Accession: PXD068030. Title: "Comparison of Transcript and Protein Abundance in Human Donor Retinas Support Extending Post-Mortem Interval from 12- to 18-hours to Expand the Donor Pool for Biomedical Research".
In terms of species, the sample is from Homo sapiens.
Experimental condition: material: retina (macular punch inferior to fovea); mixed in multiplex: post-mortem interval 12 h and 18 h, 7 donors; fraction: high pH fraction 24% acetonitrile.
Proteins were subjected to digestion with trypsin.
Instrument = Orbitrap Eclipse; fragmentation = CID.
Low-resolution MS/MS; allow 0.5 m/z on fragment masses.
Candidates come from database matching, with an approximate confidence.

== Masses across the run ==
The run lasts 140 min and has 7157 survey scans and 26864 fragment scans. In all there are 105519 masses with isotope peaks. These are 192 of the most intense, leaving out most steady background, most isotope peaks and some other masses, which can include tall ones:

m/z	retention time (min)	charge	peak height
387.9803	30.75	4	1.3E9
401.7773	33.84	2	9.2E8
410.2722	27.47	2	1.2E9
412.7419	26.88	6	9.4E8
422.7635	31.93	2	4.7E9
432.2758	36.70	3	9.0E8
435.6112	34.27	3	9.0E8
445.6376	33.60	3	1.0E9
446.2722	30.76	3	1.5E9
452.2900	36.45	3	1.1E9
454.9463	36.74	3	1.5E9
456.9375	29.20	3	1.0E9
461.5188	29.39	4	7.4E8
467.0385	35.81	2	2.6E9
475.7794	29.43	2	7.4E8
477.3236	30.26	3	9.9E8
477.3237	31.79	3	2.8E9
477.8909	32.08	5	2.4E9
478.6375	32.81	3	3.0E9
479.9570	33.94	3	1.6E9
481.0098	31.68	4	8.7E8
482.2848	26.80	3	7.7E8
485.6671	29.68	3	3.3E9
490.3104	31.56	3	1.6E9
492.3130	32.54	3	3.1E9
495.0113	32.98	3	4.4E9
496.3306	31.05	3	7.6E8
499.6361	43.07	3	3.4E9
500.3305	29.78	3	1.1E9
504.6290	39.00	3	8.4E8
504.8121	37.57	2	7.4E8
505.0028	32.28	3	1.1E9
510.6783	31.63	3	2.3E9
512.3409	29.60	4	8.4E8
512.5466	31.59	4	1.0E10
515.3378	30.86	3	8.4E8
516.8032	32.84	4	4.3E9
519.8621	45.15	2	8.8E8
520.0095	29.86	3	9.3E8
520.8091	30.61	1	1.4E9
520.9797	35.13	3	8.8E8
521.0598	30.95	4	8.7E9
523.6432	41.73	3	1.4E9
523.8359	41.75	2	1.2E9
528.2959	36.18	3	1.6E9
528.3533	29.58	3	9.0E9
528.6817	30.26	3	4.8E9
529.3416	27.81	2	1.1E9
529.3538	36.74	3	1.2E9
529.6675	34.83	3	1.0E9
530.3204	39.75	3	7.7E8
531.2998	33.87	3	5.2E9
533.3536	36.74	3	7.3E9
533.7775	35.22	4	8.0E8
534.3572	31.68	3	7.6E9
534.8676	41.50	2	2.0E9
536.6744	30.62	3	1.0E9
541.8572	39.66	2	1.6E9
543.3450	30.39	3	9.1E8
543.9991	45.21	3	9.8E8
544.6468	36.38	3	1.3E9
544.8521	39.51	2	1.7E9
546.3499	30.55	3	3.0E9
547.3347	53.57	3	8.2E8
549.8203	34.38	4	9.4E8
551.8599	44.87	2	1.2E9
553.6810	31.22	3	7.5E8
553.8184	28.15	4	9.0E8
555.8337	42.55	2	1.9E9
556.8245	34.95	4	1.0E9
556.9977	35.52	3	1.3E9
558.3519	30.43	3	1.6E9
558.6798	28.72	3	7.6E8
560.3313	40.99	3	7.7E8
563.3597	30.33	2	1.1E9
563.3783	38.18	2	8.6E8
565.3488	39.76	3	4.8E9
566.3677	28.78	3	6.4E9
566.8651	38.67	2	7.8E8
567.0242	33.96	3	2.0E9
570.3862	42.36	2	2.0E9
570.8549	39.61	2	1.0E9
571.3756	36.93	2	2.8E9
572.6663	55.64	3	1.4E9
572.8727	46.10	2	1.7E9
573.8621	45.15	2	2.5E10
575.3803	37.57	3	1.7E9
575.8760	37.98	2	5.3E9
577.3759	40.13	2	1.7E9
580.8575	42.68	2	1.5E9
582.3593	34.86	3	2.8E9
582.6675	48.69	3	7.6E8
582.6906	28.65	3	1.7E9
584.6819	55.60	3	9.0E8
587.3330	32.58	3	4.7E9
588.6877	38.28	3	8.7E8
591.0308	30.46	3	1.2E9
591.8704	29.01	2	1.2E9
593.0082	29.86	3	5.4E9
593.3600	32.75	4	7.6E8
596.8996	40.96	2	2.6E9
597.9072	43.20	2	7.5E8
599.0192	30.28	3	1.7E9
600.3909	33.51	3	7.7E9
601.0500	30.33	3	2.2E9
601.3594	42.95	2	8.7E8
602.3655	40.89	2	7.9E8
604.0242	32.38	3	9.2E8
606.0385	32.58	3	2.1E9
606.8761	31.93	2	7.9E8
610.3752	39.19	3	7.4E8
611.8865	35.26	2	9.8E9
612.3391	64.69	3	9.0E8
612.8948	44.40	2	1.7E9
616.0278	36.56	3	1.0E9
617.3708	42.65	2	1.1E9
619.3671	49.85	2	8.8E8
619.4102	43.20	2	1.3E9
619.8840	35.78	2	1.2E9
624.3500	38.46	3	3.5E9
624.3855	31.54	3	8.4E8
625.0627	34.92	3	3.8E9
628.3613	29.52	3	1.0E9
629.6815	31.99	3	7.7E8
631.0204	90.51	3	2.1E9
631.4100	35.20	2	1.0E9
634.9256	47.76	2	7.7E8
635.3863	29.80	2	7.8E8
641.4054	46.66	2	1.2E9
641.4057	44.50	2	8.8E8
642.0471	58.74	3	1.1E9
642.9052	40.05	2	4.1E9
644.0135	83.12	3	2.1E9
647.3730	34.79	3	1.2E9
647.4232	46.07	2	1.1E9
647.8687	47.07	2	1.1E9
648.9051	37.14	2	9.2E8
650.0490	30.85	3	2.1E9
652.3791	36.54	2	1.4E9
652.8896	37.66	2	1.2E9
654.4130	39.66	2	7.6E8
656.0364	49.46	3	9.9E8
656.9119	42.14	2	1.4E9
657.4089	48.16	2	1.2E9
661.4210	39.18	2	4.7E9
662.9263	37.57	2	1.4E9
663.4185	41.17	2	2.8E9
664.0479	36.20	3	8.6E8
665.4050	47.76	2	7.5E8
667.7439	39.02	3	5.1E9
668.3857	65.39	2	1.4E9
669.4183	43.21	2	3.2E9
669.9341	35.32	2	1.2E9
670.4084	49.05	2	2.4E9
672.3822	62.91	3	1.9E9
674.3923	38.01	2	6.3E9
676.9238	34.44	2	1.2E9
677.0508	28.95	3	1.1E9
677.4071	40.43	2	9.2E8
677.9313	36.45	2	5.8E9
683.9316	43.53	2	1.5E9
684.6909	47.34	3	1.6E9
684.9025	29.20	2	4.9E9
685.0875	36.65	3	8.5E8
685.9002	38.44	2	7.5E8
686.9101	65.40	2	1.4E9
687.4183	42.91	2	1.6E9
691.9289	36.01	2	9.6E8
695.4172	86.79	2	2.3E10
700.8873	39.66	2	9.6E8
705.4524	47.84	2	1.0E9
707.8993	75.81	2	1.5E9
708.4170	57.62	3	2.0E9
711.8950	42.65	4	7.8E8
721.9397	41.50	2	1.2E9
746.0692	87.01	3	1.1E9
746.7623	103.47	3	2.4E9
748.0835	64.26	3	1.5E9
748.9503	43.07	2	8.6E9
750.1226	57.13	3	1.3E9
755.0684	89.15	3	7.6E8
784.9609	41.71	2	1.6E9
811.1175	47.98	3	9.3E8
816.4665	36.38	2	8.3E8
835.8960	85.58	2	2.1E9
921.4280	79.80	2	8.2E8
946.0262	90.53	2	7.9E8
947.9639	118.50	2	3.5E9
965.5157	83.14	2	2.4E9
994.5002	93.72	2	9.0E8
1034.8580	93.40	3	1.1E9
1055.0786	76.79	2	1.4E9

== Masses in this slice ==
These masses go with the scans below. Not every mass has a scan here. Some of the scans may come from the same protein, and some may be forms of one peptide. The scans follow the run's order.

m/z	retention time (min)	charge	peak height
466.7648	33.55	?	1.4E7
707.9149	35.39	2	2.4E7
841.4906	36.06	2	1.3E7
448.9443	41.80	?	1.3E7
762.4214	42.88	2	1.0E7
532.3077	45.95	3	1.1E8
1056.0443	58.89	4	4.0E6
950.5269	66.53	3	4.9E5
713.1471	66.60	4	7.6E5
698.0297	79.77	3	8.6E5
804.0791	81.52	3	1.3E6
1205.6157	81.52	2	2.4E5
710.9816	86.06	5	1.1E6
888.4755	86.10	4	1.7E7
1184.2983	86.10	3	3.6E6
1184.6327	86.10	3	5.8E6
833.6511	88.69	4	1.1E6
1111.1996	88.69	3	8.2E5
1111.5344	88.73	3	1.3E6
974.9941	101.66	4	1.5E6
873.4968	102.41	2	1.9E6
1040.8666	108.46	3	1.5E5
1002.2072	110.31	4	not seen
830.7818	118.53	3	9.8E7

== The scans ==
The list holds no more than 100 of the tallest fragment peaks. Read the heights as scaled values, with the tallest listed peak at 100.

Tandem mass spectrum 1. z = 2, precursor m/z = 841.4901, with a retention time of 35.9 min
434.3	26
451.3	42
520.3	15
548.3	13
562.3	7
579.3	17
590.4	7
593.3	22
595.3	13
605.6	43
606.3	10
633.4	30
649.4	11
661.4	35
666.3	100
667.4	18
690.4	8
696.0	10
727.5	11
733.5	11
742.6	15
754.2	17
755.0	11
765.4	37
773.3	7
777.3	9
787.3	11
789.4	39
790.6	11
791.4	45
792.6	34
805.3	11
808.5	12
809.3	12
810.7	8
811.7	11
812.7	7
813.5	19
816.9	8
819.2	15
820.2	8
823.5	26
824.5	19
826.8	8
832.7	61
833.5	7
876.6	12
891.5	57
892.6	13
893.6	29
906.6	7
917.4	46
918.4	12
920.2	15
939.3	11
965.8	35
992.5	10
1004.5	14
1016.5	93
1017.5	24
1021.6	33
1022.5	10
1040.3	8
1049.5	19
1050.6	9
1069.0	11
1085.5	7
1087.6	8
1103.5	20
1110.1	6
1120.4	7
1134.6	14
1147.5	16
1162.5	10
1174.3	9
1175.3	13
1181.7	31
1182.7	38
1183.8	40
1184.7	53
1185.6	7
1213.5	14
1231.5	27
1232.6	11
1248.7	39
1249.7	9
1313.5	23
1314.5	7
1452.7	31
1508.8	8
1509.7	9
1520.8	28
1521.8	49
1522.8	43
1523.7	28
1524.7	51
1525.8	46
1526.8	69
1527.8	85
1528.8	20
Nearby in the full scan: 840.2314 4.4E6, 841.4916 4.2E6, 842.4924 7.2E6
Candidate: [+304.2071]-ENIQQVSQK[+304.2071]
Confidence: 99%
Close rivals: -
Protein: Oxidation resistance protein 1 (OXR1, Q8N573)
Fragment assignments:
434.3: b1
451.3: y1
520.3: a2
548.3: b2
562.3: y2-NH3
579.3: y2
633.4: a3
649.4: y3-NH3
661.4: b3
666.3: y3
667.4: y3 iso1
765.4: y4
789.4: b4
790.6: b4 iso1
832.7: precursor-H2O++
893.6: y5
917.4: b5
918.4: b5 iso1
1004.5: y6-NH3
1016.5: b6
1017.5: b6 iso1
1021.6: y6
1022.5: y6 iso1
1085.5: b7-H2O
1103.5: b7
1134.6: y7
1213.5: b8-H2O
1248.7: y8
1249.7: y8 iso1

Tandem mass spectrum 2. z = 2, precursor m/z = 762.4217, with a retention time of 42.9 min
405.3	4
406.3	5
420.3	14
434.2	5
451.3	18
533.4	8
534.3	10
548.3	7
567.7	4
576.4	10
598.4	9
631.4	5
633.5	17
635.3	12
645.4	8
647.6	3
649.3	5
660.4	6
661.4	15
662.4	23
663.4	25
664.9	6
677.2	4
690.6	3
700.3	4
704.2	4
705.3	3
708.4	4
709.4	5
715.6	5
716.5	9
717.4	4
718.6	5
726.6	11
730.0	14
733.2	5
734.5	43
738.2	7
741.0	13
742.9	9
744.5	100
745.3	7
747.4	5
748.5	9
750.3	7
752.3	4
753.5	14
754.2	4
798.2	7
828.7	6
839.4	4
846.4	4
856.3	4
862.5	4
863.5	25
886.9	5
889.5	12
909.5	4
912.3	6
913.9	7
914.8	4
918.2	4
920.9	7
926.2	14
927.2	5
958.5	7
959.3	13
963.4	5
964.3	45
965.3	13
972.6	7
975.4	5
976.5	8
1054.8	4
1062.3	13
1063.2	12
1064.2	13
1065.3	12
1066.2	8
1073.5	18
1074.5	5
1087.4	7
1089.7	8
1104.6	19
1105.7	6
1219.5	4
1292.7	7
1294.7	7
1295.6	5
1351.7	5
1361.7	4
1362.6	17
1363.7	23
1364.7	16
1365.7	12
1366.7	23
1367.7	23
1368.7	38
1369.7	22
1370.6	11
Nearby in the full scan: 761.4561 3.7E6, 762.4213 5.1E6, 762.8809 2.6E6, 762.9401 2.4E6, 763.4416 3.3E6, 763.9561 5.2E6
Candidate: [+304.2071]-DQSYQFK[+304.2071]
Confidence: 90%
Close rivals: -
Protein: Protein rogdi homolog (ROGDI, Q9GZN7)
Fragment assignments:
420.3: b1
451.3: y1
548.3: b2
598.4: y2
635.3: b3
708.4: y3-H2O
709.4: y3-NH3
726.6: y3
753.5: precursor-H2O++
889.5: y4
909.5: b5-NH3
958.5: y5-H2O
976.5: y5
1073.5: b6
1074.5: b6 iso1
1104.6: y6
1105.7: y6 iso1

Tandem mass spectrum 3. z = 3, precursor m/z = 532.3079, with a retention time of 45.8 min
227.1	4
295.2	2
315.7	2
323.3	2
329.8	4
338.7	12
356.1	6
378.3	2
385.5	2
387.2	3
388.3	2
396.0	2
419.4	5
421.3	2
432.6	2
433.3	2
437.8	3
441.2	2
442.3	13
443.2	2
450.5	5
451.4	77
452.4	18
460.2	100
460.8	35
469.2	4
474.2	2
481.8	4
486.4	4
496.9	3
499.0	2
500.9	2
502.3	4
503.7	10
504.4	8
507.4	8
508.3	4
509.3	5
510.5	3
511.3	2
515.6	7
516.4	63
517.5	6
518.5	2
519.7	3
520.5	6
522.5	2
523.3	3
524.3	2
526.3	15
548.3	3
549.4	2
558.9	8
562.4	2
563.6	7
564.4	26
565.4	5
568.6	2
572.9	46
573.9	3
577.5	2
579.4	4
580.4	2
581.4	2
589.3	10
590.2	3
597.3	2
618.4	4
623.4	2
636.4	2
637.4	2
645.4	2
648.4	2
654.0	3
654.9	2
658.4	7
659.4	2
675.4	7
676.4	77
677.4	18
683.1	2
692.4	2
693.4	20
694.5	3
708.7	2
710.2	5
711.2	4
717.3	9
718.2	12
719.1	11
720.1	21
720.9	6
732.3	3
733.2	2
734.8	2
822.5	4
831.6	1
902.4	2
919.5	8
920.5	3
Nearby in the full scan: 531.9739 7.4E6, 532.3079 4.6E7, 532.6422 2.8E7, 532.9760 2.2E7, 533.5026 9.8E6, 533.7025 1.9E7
Candidate: [+304.2071]-HFSPEELK[+304.2071]
Confidence: 99%
Close rivals: -
Protein: Alpha-crystallin B chain (CRYAB, P02511)
Fragment assignments:
338.7: b3++
387.2: b4++
442.3: b1
443.2: b1 iso1
451.4: y1
452.4: y1 iso1
460.2: y5++
503.7: y6++
516.4: b6++
526.3: precursor-H2O+++
564.4: y2
565.4: y2 iso1
572.9: b7++
589.3: b2
590.2: b2 iso1
658.4: b3-H2O
659.4: b3-H2O iso1
676.4: b3
677.4: b3 iso1
693.4: y3
694.5: y3 iso1
822.5: y4
902.4: b5
919.5: y5
920.5: y5 iso1

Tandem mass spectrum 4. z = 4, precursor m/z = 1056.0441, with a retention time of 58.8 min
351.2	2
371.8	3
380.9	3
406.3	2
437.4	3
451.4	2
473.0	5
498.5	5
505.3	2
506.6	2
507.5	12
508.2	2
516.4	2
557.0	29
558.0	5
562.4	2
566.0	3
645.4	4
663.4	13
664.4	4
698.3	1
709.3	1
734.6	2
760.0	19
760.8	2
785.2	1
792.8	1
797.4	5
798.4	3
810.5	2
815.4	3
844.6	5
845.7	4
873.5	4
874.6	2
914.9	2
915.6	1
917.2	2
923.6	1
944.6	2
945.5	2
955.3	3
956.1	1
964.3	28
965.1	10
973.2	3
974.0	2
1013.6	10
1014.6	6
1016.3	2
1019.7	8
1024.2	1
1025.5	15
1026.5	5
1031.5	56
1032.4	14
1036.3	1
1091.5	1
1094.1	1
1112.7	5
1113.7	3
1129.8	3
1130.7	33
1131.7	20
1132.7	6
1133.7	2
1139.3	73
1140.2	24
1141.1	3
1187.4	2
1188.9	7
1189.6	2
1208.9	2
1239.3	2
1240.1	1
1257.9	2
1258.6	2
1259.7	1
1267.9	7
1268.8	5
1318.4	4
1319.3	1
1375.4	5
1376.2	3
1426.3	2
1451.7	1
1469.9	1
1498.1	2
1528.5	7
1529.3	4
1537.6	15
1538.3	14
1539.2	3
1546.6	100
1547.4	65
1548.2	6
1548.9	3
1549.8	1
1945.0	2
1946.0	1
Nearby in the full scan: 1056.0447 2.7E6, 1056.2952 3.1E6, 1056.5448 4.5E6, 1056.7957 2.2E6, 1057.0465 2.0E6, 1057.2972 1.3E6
Candidate: [+304.2071]-TVGTPIASVPGSTNTGTVPGSEK[+304.2071]DSDSMETEEK[+304.2071]
Confidence: 99%
Close rivals: -
Protein: 26S proteasome non-ATPase regulatory subunit 1 (PSMD1, Q99460)
Fragment assignments:
507.5: b8-H2O++
557.0: b9-H2O++
645.4: b4-H2O
663.4: b4
664.4: b4 iso1
810.5: y4
944.6: b7
964.3: b18-H2O++
973.2: b18++
1013.6: b8-H2O
1014.6: b8-H2O iso1
1025.5: y24-H2O+++ or y24-NH3+++
1031.5: b8
1032.4: b8 iso1
1112.7: b9-H2O
1113.7: b9-H2O iso1
1130.7: b9
1131.7: b9 iso1
1139.3: y15++
1188.9: y16++
1239.3: y17++
1267.9: y18++
1318.4: y19++
1375.4: y20++
1537.6: y24-H2O++ or y24-NH3++
1546.6: y24++
1945.0: b18
1946.0: b18 iso1

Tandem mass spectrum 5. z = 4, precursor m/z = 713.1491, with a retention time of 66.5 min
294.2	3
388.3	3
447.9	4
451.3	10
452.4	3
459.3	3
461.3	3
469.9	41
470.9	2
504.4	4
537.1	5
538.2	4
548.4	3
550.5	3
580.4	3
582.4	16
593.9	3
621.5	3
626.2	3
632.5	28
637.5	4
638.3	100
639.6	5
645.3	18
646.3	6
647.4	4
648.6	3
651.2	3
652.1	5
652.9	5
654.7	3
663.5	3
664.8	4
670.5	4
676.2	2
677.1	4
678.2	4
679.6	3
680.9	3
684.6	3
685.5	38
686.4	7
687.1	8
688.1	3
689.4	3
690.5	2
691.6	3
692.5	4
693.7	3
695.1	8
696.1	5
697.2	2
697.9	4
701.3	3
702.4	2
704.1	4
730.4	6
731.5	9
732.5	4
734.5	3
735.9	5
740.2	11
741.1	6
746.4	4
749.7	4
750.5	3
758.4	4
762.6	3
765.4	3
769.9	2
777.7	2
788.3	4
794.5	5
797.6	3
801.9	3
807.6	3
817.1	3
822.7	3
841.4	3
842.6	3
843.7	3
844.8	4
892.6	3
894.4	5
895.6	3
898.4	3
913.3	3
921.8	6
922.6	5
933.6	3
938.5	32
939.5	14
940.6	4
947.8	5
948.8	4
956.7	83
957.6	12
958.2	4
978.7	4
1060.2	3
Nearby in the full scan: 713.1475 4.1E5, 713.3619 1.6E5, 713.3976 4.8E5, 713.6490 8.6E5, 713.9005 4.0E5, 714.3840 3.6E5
Candidate: [+304.2071]-EVVVYLDDNQK[+304.2071]PPVGEGLNR
Confidence: 99%
Close rivals: -
Protein: Nuclear pore complex protein Nup98-Nup96 (NUP98, P52948)
Fragment assignments:
459.3: y4
469.9: y9++
632.5: b3
645.3: y6
646.3: y6 iso1
731.5: b4
732.5: b4 iso1
740.2: y17+++ or b10++
841.4: y8
938.5: y9
939.5: y9 iso1
956.7: b11++

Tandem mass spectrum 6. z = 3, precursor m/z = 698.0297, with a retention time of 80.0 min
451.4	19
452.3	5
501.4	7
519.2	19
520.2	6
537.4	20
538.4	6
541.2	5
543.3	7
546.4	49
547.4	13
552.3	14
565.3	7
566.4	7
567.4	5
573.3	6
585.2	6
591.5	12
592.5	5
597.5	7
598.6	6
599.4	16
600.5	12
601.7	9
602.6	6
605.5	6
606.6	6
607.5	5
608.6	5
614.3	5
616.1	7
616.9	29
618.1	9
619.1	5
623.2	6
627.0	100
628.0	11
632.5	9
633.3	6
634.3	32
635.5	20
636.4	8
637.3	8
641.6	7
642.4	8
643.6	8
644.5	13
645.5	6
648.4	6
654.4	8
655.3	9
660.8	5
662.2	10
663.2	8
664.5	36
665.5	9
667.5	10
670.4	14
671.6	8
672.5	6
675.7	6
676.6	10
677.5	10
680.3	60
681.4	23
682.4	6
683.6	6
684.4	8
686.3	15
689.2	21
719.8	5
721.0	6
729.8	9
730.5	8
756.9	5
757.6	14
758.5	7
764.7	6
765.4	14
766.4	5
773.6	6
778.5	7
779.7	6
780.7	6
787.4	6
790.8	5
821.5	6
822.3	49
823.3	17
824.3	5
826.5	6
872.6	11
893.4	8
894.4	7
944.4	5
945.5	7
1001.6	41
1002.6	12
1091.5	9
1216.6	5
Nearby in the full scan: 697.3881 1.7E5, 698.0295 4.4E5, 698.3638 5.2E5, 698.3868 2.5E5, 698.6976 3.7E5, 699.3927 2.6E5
Candidate: [+304.2071]-ILLLDEPTAGMDPC[+57.0215]SR
Confidence: 99%
Close rivals: -
Protein: Cholesterol transporter ABCA5 (ABCA5, Q8WWZ7)
Fragment assignments:
519.2: y4
520.2: y4 iso1
537.4: y10-H2O++
546.4: y10++
591.5: b8-H2O++
627.0: b9-H2O++
634.3: y5
644.5: b3
645.5: b3 iso1
664.5: b10++
757.6: b4
758.5: b4 iso1
765.4: y6
766.4: y6 iso1
822.3: y7
823.3: y7 iso1
872.6: b5
893.4: y8
1001.6: b6
1002.6: b6 iso1
1091.5: y10

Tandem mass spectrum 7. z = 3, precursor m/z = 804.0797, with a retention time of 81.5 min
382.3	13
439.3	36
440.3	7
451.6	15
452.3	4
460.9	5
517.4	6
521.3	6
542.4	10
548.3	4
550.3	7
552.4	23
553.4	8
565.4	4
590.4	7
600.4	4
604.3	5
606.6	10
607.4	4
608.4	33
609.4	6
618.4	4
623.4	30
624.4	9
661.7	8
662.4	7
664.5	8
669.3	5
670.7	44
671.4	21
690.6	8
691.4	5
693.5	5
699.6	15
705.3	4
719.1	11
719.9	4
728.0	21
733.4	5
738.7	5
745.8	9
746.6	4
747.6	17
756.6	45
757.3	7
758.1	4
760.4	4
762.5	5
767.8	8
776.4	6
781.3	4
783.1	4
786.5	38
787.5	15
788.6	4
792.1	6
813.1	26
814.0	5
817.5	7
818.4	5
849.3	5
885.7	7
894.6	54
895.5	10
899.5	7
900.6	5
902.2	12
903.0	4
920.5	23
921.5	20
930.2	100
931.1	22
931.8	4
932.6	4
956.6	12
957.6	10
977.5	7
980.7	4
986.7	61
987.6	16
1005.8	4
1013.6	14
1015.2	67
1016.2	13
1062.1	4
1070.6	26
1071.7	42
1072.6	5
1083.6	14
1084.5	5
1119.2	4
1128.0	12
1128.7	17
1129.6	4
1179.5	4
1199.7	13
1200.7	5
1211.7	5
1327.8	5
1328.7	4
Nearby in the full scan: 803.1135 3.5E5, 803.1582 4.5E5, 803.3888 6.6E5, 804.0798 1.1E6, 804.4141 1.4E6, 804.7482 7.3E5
Candidate: [+304.2071]-DTSPGSAYQEGGGLYALGLIH
Confidence: 99%
Close rivals: -
Protein: 26S proteasome non-ATPase regulatory subunit 1 (PSMD1, Q99460)
Fragment assignments:
382.3: y3
439.3: y4
440.3: y4 iso1
521.3: b2
552.4: y5
553.4: y5 iso1
600.4: y12++
608.4: b3
609.4: b3 iso1
623.4: y6
624.4: y6 iso1
664.5: y13++
670.7: b10++
690.6: b11-H2O++
699.6: b11++
705.3: b4
719.1: b12-H2O++
728.0: b12++
745.8: y14++
747.6: b13-H2O++
756.6: b13++
762.5: b5
786.5: y7
787.5: y7 iso1
813.1: b14++
894.6: b15++
899.5: y8
900.6: y8 iso1
902.2: y18++
920.5: b7
930.2: b16++
956.6: y9
986.7: b17++
1013.6: y10
1015.2: b18++
1070.6: y11
1071.7: b19++
1083.6: b8
1084.5: b8 iso1
1128.0: b20++
1199.7: y12
1200.7: y12 iso1
1211.7: b9
1327.8: y13
1328.7: y13 iso1

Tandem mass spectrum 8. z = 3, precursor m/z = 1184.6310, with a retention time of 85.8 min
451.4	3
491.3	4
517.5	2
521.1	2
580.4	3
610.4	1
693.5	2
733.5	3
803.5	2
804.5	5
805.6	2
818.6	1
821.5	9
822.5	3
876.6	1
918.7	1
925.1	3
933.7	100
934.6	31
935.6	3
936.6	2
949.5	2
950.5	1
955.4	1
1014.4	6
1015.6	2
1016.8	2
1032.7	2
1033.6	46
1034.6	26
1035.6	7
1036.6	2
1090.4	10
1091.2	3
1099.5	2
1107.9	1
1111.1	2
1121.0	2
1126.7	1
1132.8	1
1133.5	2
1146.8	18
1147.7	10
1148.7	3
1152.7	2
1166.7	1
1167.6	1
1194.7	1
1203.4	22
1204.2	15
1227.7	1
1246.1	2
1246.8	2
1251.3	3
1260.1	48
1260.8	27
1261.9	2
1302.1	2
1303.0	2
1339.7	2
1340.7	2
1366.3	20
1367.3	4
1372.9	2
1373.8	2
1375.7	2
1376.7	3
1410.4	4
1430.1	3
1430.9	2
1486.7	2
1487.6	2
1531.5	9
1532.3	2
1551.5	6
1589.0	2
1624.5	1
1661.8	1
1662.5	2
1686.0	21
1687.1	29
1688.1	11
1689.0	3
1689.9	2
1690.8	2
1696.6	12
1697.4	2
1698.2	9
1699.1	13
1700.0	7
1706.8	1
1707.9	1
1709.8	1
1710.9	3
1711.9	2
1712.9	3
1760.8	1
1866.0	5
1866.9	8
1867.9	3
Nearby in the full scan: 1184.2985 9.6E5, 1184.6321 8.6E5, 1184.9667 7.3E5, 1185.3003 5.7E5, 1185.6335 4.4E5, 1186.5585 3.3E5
Candidate: [+304.2071]-ADLESESFRPN[+0.9840]LSDPSELLLPDQIEK[+304.2071]
Confidence: 40%
Close rivals: -
Protein: Oxidation resistance protein 1 (OXR1, Q8N573), if the peptide is right
Fragment assignments:
451.4: y1
491.3: b2
580.4: y2
693.5: y3
733.5: b4
804.5: y4-NH3
805.6: y4-NH3 iso1
821.5: y4
822.5: y4 iso1
925.1: b14-H2O++
933.7: b14++
949.5: b6
950.5: b6 iso1
1033.6: y6
1034.6: y6 iso1
1090.4: b17++
1146.8: y7
1147.7: y7 iso1
1203.4: b19++
1251.3: b20-H2O++
1260.1: b20++
1339.7: b9
1340.7: b9 iso1
1366.3: b22++
1410.4: y22++
1486.7: b24++
1531.5: y24++
1551.5: b25++
1686.0: y12
1866.9: b14
1867.9: b14 iso1

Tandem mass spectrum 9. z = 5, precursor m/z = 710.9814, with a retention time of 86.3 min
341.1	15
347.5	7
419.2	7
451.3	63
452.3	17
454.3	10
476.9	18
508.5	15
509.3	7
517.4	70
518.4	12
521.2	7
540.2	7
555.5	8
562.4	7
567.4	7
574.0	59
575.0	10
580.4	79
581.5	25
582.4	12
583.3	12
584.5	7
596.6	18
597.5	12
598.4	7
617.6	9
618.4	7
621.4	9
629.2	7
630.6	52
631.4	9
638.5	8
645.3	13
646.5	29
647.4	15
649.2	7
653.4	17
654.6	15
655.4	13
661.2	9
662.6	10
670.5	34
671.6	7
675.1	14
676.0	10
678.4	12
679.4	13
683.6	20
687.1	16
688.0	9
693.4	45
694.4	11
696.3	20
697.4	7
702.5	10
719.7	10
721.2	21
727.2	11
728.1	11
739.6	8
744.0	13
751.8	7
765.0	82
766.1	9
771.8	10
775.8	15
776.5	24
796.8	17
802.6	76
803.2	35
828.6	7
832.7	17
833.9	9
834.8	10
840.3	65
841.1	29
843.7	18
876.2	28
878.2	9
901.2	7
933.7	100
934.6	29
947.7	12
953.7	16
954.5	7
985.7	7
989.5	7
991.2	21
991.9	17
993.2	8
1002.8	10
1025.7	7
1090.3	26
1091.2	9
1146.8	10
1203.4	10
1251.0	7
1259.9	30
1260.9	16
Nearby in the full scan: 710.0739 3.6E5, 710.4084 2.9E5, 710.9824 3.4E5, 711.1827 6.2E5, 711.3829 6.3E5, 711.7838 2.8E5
Candidate: [+304.2071]-ADLESESFRPNLSDPSELLLPDQIEK[+304.2071]
Confidence: 99%
Close rivals: -
Protein: Oxidation resistance protein 1 (OXR1, Q8N573)
Fragment assignments:
347.5: y3++
451.3: y1
452.3: y1 iso1
517.4: y6++
562.4: y2-H2O
574.0: y7++
580.4: y2
581.5: y2 iso1
630.6: y8++
670.5: b9++
687.1: y9++
693.4: y3
694.4: y3 iso1
832.7: b12++
843.7: y12++
876.2: b13++
901.2: y13++
933.7: b14++
1025.7: b16++
1090.3: b17++
1146.8: b18++ or y7
1203.4: b19++
1259.9: y8 or b20++

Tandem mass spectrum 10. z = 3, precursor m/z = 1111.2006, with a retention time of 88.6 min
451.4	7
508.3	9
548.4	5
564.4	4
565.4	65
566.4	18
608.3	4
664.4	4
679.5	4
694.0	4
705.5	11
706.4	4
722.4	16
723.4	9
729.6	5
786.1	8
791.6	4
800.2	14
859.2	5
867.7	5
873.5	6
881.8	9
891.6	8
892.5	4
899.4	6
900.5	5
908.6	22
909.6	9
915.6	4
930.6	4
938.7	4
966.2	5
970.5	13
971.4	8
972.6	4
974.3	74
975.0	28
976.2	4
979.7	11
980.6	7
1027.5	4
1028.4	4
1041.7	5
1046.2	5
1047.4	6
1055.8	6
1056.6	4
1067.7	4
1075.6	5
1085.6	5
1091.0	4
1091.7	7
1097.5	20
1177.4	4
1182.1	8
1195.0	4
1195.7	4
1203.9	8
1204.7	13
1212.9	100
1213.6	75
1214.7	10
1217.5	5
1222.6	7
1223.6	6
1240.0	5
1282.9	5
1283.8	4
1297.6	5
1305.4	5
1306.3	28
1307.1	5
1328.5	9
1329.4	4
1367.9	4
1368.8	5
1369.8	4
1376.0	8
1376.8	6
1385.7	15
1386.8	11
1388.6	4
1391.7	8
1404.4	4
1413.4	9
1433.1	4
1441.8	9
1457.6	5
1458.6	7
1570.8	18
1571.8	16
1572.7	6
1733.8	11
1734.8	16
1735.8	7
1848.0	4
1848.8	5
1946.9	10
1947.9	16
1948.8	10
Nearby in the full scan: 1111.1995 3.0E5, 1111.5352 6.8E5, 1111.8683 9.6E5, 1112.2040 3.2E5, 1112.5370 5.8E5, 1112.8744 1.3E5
Candidate: [+304.2071]-GMDSGFAGGEDEIYNVYDQAWR[+0.9840]GGK[+304.2071]
Confidence: 90%
Close rivals: -
Protein: SNW domain-containing protein 1 (SNW1, Q13573)
Fragment assignments:
451.4: y1
508.3: y2
548.4: y3-NH3
565.4: y3
566.4: y3 iso1
608.3: b3
705.5: y4-NH3
706.4: y4-NH3 iso1
722.4: y4
723.4: y4 iso1
800.2: y11++
881.8: y12++
891.6: y5-NH3
892.5: y5-NH3 iso1
899.4: b6
900.5: b6 iso1
908.6: y5
909.6: y5 iso1
970.5: b7
971.4: b7 iso1
974.3: b16++
979.7: y6
980.6: y6 iso1
1027.5: b8
1204.7: y8-H2O
1212.9: b20++
1213.6: b10
1214.7: b10 iso1
1222.6: y8
1223.6: y8 iso1
1328.5: b11
1329.4: b11 iso1
1368.8: y9-NH3
1369.8: y9-NH3 iso1
1385.7: y9
1386.8: y9 iso1
1457.6: b12
1570.8: b13
1571.8: b13 iso1
1733.8: b14
1848.0: b15
1848.8: b15 iso1
1946.9: b16

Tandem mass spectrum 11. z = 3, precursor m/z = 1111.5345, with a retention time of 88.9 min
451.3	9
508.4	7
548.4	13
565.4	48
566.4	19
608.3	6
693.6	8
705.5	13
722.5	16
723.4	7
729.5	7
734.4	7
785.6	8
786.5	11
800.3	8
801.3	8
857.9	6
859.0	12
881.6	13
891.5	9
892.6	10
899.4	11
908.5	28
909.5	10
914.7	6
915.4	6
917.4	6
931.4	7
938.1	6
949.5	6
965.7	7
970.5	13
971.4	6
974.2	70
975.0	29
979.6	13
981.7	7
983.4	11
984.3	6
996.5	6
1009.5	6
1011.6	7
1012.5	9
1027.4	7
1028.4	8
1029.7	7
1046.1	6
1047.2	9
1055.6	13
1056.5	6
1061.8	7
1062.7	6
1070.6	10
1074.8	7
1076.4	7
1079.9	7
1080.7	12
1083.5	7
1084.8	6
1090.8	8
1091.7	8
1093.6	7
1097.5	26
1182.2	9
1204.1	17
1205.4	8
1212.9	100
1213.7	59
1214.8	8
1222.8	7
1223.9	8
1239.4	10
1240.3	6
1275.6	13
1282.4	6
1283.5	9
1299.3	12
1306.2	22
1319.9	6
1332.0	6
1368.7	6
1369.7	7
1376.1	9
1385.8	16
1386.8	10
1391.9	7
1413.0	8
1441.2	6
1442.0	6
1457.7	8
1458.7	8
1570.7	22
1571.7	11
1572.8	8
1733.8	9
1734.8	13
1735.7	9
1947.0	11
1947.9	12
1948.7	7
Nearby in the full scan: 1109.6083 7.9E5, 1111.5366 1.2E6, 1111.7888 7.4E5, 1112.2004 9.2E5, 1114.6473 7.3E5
Candidate: [+304.2071]-GMDSGFAGGEDEIYNVYDQ[+0.9840]AWRGGK[+304.2071] with an M+1 precursor
Confidence: 90%
Close rivals: -
Protein: SNW domain-containing protein 1 (SNW1, Q13573)
Fragment assignments:
451.3: y1
508.4: y2
548.4: y3-NH3
565.4: y3
566.4: y3 iso1
608.3: b3
693.6: y9++
729.5: b12++
881.6: y12++
899.4: b6
938.1: y13++
970.5: b7
971.4: b7 iso1
974.2: b16++
1009.5: b8-H2O
1055.6: b17++
1204.1: b20-H2O++
1212.9: b20++
1222.8: y8
1306.2: b21++
1368.7: y9-NH3
1385.8: y9
1386.8: y9 iso1
1413.0: b23++
1441.2: b24++
1457.7: b12
1458.7: b12 iso1
1570.7: b13
1571.7: b13 iso1
1733.8: b14
1947.0: b16
1947.9: b16 iso1

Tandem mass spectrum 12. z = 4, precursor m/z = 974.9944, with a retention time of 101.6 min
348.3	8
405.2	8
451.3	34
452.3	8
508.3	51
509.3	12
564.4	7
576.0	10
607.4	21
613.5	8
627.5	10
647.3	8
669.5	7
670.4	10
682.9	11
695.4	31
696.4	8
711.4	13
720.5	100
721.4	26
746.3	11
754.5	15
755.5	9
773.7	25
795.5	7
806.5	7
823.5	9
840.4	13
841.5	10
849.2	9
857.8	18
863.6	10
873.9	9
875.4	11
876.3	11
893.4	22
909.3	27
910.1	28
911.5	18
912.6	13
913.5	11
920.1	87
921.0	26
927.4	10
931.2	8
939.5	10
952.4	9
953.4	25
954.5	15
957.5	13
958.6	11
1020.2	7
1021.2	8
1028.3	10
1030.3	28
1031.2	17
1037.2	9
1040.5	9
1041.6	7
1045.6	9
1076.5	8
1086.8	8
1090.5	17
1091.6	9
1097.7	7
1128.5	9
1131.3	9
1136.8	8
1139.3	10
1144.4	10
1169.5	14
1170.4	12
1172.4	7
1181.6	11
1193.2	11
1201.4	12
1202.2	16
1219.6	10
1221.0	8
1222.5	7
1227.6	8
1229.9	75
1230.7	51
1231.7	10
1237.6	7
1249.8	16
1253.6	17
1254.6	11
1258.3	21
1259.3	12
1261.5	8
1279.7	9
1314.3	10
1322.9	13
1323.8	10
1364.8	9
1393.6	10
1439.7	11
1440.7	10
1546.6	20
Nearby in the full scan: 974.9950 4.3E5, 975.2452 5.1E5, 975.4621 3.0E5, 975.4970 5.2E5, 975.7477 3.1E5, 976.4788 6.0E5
Candidate: [+304.2071]-NYEELSEGNVN[+0.9840]GNISFSEIIEPVSSEFVGK[+304.2071]
Confidence: 80%
Close rivals: [+304.2071]-NYEELSEGN[+0.9840]VNGNISFSEIIEPVSSEFVGK[+304.2071] (confidence 5%); [+304.2071]-NYEELSEGNVNGN[+0.9840]ISFSEIIEPVSSEFVGK[+304.2071] (confidence 5%)
The peaks do not settle the modification site.
Protein: Cholesterol transporter ABCA5 (ABCA5, Q8WWZ7)
Fragment assignments under the best match:
451.3: y1
452.3: y1 iso1
508.3: y2
509.3: y2 iso1
564.4: b2-H2O
607.4: y3
627.5: y9++
711.4: b3
720.5: b10++
754.5: y4
755.5: y4 iso1
806.5: b12++
840.4: b4
920.1: b14++
953.4: b5
954.5: b5 iso1
1030.3: y16++
1037.2: b16++
1040.5: b6
1041.6: b6 iso1
1086.8: y17++
1169.5: b7
1170.4: b7 iso1
1172.4: y19++
1229.9: y20++
1253.6: y9
1254.6: y9 iso1
1258.3: b20++
1322.9: b21++
1364.8: y23++ or y10-H2O
1439.7: b10
1440.7: b10 iso1

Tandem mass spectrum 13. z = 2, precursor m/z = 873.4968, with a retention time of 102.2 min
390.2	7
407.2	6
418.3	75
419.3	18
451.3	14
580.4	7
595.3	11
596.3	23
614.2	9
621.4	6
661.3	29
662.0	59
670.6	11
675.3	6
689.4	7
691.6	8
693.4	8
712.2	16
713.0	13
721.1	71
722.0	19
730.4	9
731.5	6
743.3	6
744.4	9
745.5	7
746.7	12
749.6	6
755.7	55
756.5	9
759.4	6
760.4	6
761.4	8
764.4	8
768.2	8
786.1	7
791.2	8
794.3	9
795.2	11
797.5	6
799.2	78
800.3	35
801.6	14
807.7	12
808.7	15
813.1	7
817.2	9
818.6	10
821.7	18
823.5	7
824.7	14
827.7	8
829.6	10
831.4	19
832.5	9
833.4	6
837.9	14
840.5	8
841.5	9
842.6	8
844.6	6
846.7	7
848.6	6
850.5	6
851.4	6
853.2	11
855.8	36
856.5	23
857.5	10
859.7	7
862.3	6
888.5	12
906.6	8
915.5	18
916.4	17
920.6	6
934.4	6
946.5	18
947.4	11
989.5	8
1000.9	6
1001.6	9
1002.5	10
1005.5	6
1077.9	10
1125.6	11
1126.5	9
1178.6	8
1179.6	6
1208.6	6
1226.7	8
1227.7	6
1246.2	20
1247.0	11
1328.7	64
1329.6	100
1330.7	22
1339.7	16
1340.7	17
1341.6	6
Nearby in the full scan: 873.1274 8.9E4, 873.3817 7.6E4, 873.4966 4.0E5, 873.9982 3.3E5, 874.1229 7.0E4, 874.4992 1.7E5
Candidate: [+304.2071]-IPADVDPLTITSSL
Confidence: 75%
Close rivals: -
Protein: Alpha-crystallin B chain (CRYAB, P02511), if the peptide is right
Fragment assignments:
407.2: y4
418.3: b1
419.3: b1 iso1
621.4: y6
831.4: y8
832.5: y8 iso1
915.5: b6
946.5: y9
947.4: y9 iso1
1125.6: b8
1126.5: b8 iso1
1208.6: b9-H2O
1226.7: b9
1227.7: b9 iso1
1328.7: y13
1339.7: b10
1340.7: b10 iso1

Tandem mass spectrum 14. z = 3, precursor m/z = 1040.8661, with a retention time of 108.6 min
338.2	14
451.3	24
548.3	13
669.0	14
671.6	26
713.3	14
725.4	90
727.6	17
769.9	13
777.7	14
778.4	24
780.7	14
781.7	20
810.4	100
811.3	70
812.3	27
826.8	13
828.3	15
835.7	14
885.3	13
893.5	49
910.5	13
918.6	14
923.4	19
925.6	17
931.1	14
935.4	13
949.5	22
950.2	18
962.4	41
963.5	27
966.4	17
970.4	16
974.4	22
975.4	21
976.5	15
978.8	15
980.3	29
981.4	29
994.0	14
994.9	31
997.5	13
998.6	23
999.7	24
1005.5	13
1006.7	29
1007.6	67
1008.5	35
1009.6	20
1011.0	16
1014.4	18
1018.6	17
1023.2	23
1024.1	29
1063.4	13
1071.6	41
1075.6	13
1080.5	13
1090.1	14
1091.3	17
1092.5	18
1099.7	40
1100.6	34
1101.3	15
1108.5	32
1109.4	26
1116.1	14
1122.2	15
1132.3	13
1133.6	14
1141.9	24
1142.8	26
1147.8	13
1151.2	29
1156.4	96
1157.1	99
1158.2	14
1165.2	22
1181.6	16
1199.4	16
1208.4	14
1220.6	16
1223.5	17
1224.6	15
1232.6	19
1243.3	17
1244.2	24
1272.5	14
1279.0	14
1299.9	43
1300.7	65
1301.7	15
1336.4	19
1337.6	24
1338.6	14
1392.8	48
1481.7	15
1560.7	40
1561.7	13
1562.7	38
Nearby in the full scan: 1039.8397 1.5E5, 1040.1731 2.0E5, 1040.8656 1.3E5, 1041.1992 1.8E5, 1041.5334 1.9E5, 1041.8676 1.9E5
Candidate: [+304.2071]-AELQTDIHELTNDLDGAGIPFLDYR
Confidence: 99%
Close rivals: -
Protein: Plexin-A1 (PLXNA1, Q9UIW2)
Fragment assignments:
338.2: y2
669.0: y12++
713.3: y5
778.4: b11++
810.4: y6
835.7: b12++
923.4: y7
949.5: b14++
962.4: b6
963.5: b6 iso1
980.3: y8
1075.6: b7
1099.7: b18++
1108.5: y10
1109.4: y10 iso1
1156.4: b19++
1223.5: y11
1224.6: y11 iso1

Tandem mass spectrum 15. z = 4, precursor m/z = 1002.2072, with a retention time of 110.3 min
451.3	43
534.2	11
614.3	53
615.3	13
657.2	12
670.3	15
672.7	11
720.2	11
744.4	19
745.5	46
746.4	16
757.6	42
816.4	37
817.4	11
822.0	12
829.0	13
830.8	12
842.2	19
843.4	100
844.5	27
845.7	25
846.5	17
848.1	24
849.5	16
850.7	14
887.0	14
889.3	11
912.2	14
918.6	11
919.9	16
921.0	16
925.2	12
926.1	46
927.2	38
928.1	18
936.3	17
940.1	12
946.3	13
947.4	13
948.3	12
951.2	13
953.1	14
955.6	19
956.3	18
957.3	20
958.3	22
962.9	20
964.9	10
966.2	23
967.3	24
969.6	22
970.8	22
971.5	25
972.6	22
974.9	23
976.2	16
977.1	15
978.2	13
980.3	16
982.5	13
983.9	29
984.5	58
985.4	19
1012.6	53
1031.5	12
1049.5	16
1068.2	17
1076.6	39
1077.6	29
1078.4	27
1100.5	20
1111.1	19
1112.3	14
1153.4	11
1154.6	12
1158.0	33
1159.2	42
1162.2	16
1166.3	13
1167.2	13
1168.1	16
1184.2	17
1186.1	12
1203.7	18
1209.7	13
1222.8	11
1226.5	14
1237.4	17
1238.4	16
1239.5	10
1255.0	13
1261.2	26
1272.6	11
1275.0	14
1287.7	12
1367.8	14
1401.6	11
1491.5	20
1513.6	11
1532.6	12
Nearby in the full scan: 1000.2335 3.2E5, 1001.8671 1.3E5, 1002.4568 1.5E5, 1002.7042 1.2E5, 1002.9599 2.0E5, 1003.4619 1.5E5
Candidate: [+304.2071]-NDPLVQEN[+0.9840]GC[+57.0215]EEYGIMC[+57.0215]PMEEVMSAAMYK[+304.2071] with an M+1 precursor
Confidence: 85%
Close rivals: -
Protein: Oxidation resistance protein 1 (OXR1, Q8N573)
Fragment assignments:
451.3: y1
534.2: b2
614.3: y2
615.3: y2 iso1
744.4: b4
745.5: y3
746.4: y3 iso1
816.4: y4
817.4: y4 iso1
843.4: b5
844.5: b5 iso1
926.1: y13++
971.5: b6
1012.6: b15++
1076.6: y16++
1100.5: b7
1158.0: y17++ or b17++
1222.8: y18++
1272.6: b9

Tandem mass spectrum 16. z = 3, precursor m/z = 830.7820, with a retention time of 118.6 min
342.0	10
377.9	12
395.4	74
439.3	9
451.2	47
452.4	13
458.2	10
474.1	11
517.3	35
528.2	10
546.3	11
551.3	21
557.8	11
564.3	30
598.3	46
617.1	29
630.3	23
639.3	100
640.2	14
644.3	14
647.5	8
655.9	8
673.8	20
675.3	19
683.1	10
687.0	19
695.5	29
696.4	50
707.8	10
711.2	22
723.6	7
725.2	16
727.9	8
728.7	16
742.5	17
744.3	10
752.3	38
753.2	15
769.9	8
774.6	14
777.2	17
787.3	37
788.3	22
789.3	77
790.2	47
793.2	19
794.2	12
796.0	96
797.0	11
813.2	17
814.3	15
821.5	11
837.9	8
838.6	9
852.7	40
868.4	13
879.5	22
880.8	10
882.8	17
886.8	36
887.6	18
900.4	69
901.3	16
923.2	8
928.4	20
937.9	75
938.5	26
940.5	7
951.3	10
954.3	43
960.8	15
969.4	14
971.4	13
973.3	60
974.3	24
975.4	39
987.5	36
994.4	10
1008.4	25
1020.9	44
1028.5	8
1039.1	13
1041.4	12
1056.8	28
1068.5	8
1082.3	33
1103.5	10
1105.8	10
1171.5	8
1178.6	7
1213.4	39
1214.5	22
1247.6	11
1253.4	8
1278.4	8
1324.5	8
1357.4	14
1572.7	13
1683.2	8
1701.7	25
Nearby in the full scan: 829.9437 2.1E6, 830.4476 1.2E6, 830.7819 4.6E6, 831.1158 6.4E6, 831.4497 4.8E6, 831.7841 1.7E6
Candidate: [+42.0106]-MITSAAGIISLLDEDEPQLK[+304.2071]
Confidence: 99%
Close rivals: -
Protein: 26S proteasome non-ATPase regulatory subunit 1 (PSMD1, Q99460)
Fragment assignments:
395.4: y4++
451.2: y1
517.3: y6++
528.2: b5-H2O
546.3: b5 or y2-H2O
564.3: y2
598.3: b12-H2O++
617.1: b6
639.3: y8++
655.9: b13-H2O++
675.3: y3-NH3
752.3: y10++
787.3: b8 or b15++
789.3: y4
790.2: y4 iso1
796.0: y11++
852.7: y12++
937.9: y14++
973.3: y15++
987.5: b10
1008.4: y16++
1020.9: b19++
1213.4: b12
1214.5: b12 iso1
1572.7: b15
1701.7: b16

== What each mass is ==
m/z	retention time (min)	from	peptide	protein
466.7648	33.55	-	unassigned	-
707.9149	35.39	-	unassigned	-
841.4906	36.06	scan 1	[+304.2071]-ENIQQVSQK[+304.2071]	OXR1
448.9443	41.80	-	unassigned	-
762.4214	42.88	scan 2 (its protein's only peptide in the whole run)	[+304.2071]-DQSYQFK[+304.2071]	ROGDI (rests on one peptide)
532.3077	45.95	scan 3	[+304.2071]-HFSPEELK[+304.2071]	CRYAB
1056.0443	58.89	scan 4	[+304.2071]-TVGTPIASVPGSTNTGTVPGSEK[+304.2071]DSDSMETEEK[+304.2071]	PSMD1
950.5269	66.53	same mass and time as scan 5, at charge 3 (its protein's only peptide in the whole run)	[+304.2071]-EVVVYLDDNQK[+304.2071]PPVGEGLNR	NUP98 (rests on one peptide)
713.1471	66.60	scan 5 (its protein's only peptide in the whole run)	[+304.2071]-EVVVYLDDNQK[+304.2071]PPVGEGLNR	NUP98 (rests on one peptide)
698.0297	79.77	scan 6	[+304.2071]-ILLLDEPTAGMDPC[+57.0215]SR	ABCA5
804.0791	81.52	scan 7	[+304.2071]-DTSPGSAYQEGGGLYALGLIH	PSMD1
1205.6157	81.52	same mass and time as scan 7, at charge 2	[+304.2071]-DTSPGSAYQEGGGLYALGLIH	PSMD1
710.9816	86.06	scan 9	[+304.2071]-ADLESESFRPNLSDPSELLLPDQIEK[+304.2071]	OXR1
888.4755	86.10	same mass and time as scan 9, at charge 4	[+304.2071]-ADLESESFRPNLSDPSELLLPDQIEK[+304.2071]	OXR1
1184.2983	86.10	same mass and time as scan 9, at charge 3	[+304.2071]-ADLESESFRPNLSDPSELLLPDQIEK[+304.2071]	OXR1
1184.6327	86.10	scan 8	[+304.2071]-ADLESESFRPN[+0.9840]LSDPSELLLPDQIEK[+304.2071] (only a guess)	OXR1, if the peptide is right
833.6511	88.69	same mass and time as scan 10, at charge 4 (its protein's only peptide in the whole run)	[+304.2071]-GMDSGFAGGEDEIYNVYDQAWR[+0.9840]GGK[+304.2071]	SNW1 (rests on one peptide)
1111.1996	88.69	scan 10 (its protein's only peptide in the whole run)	[+304.2071]-GMDSGFAGGEDEIYNVYDQAWR[+0.9840]GGK[+304.2071]	SNW1 (rests on one peptide)
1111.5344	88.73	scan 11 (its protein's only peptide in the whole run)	[+304.2071]-GMDSGFAGGEDEIYNVYDQ[+0.9840]AWRGGK[+304.2071] with an M+1 precursor	SNW1 (rests on one peptide)
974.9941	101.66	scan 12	[+304.2071]-NYEELSEGNVN[+0.9840]GNISFSEIIEPVSSEFVGK[+304.2071] (site uncertain)	ABCA5
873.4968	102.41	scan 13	[+304.2071]-IPADVDPLTITSSL (uncertain)	CRYAB, if the peptide is right
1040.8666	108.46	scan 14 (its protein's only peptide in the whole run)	[+304.2071]-AELQTDIHELTNDLDGAGIPFLDYR	PLXNA1 (rests on one peptide)
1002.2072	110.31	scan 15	[+304.2071]-NDPLVQEN[+0.9840]GC[+57.0215]EEYGIMC[+57.0215]PMEEVMSAAMYK[+304.2071] with an M+1 precursor	OXR1
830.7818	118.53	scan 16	[+42.0106]-MITSAAGIISLLDEDEPQLK[+304.2071]	PSMD1

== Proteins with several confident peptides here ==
- Scans 1, 9 and 15: 3 peptides of Oxidation resistance protein 1 (OXR1, Q8N573). These scans cover residues 247-275, 520-528 and 697-722 of its 874 residues. Scan 8 may belong here too.
- Scans 4, 7 and 16: 3 peptides of 26S proteasome non-ATPase regulatory subunit 1 (PSMD1, Q99460). These scans cover residues 1-20, 270-302 and 430-450 of its 953 residues.
- Scans 6 and 12: 2 peptides of Cholesterol transporter ABCA5 (ABCA5, Q8WWZ7). These scans cover residues 446-475 and 635-650 of its 1642 residues.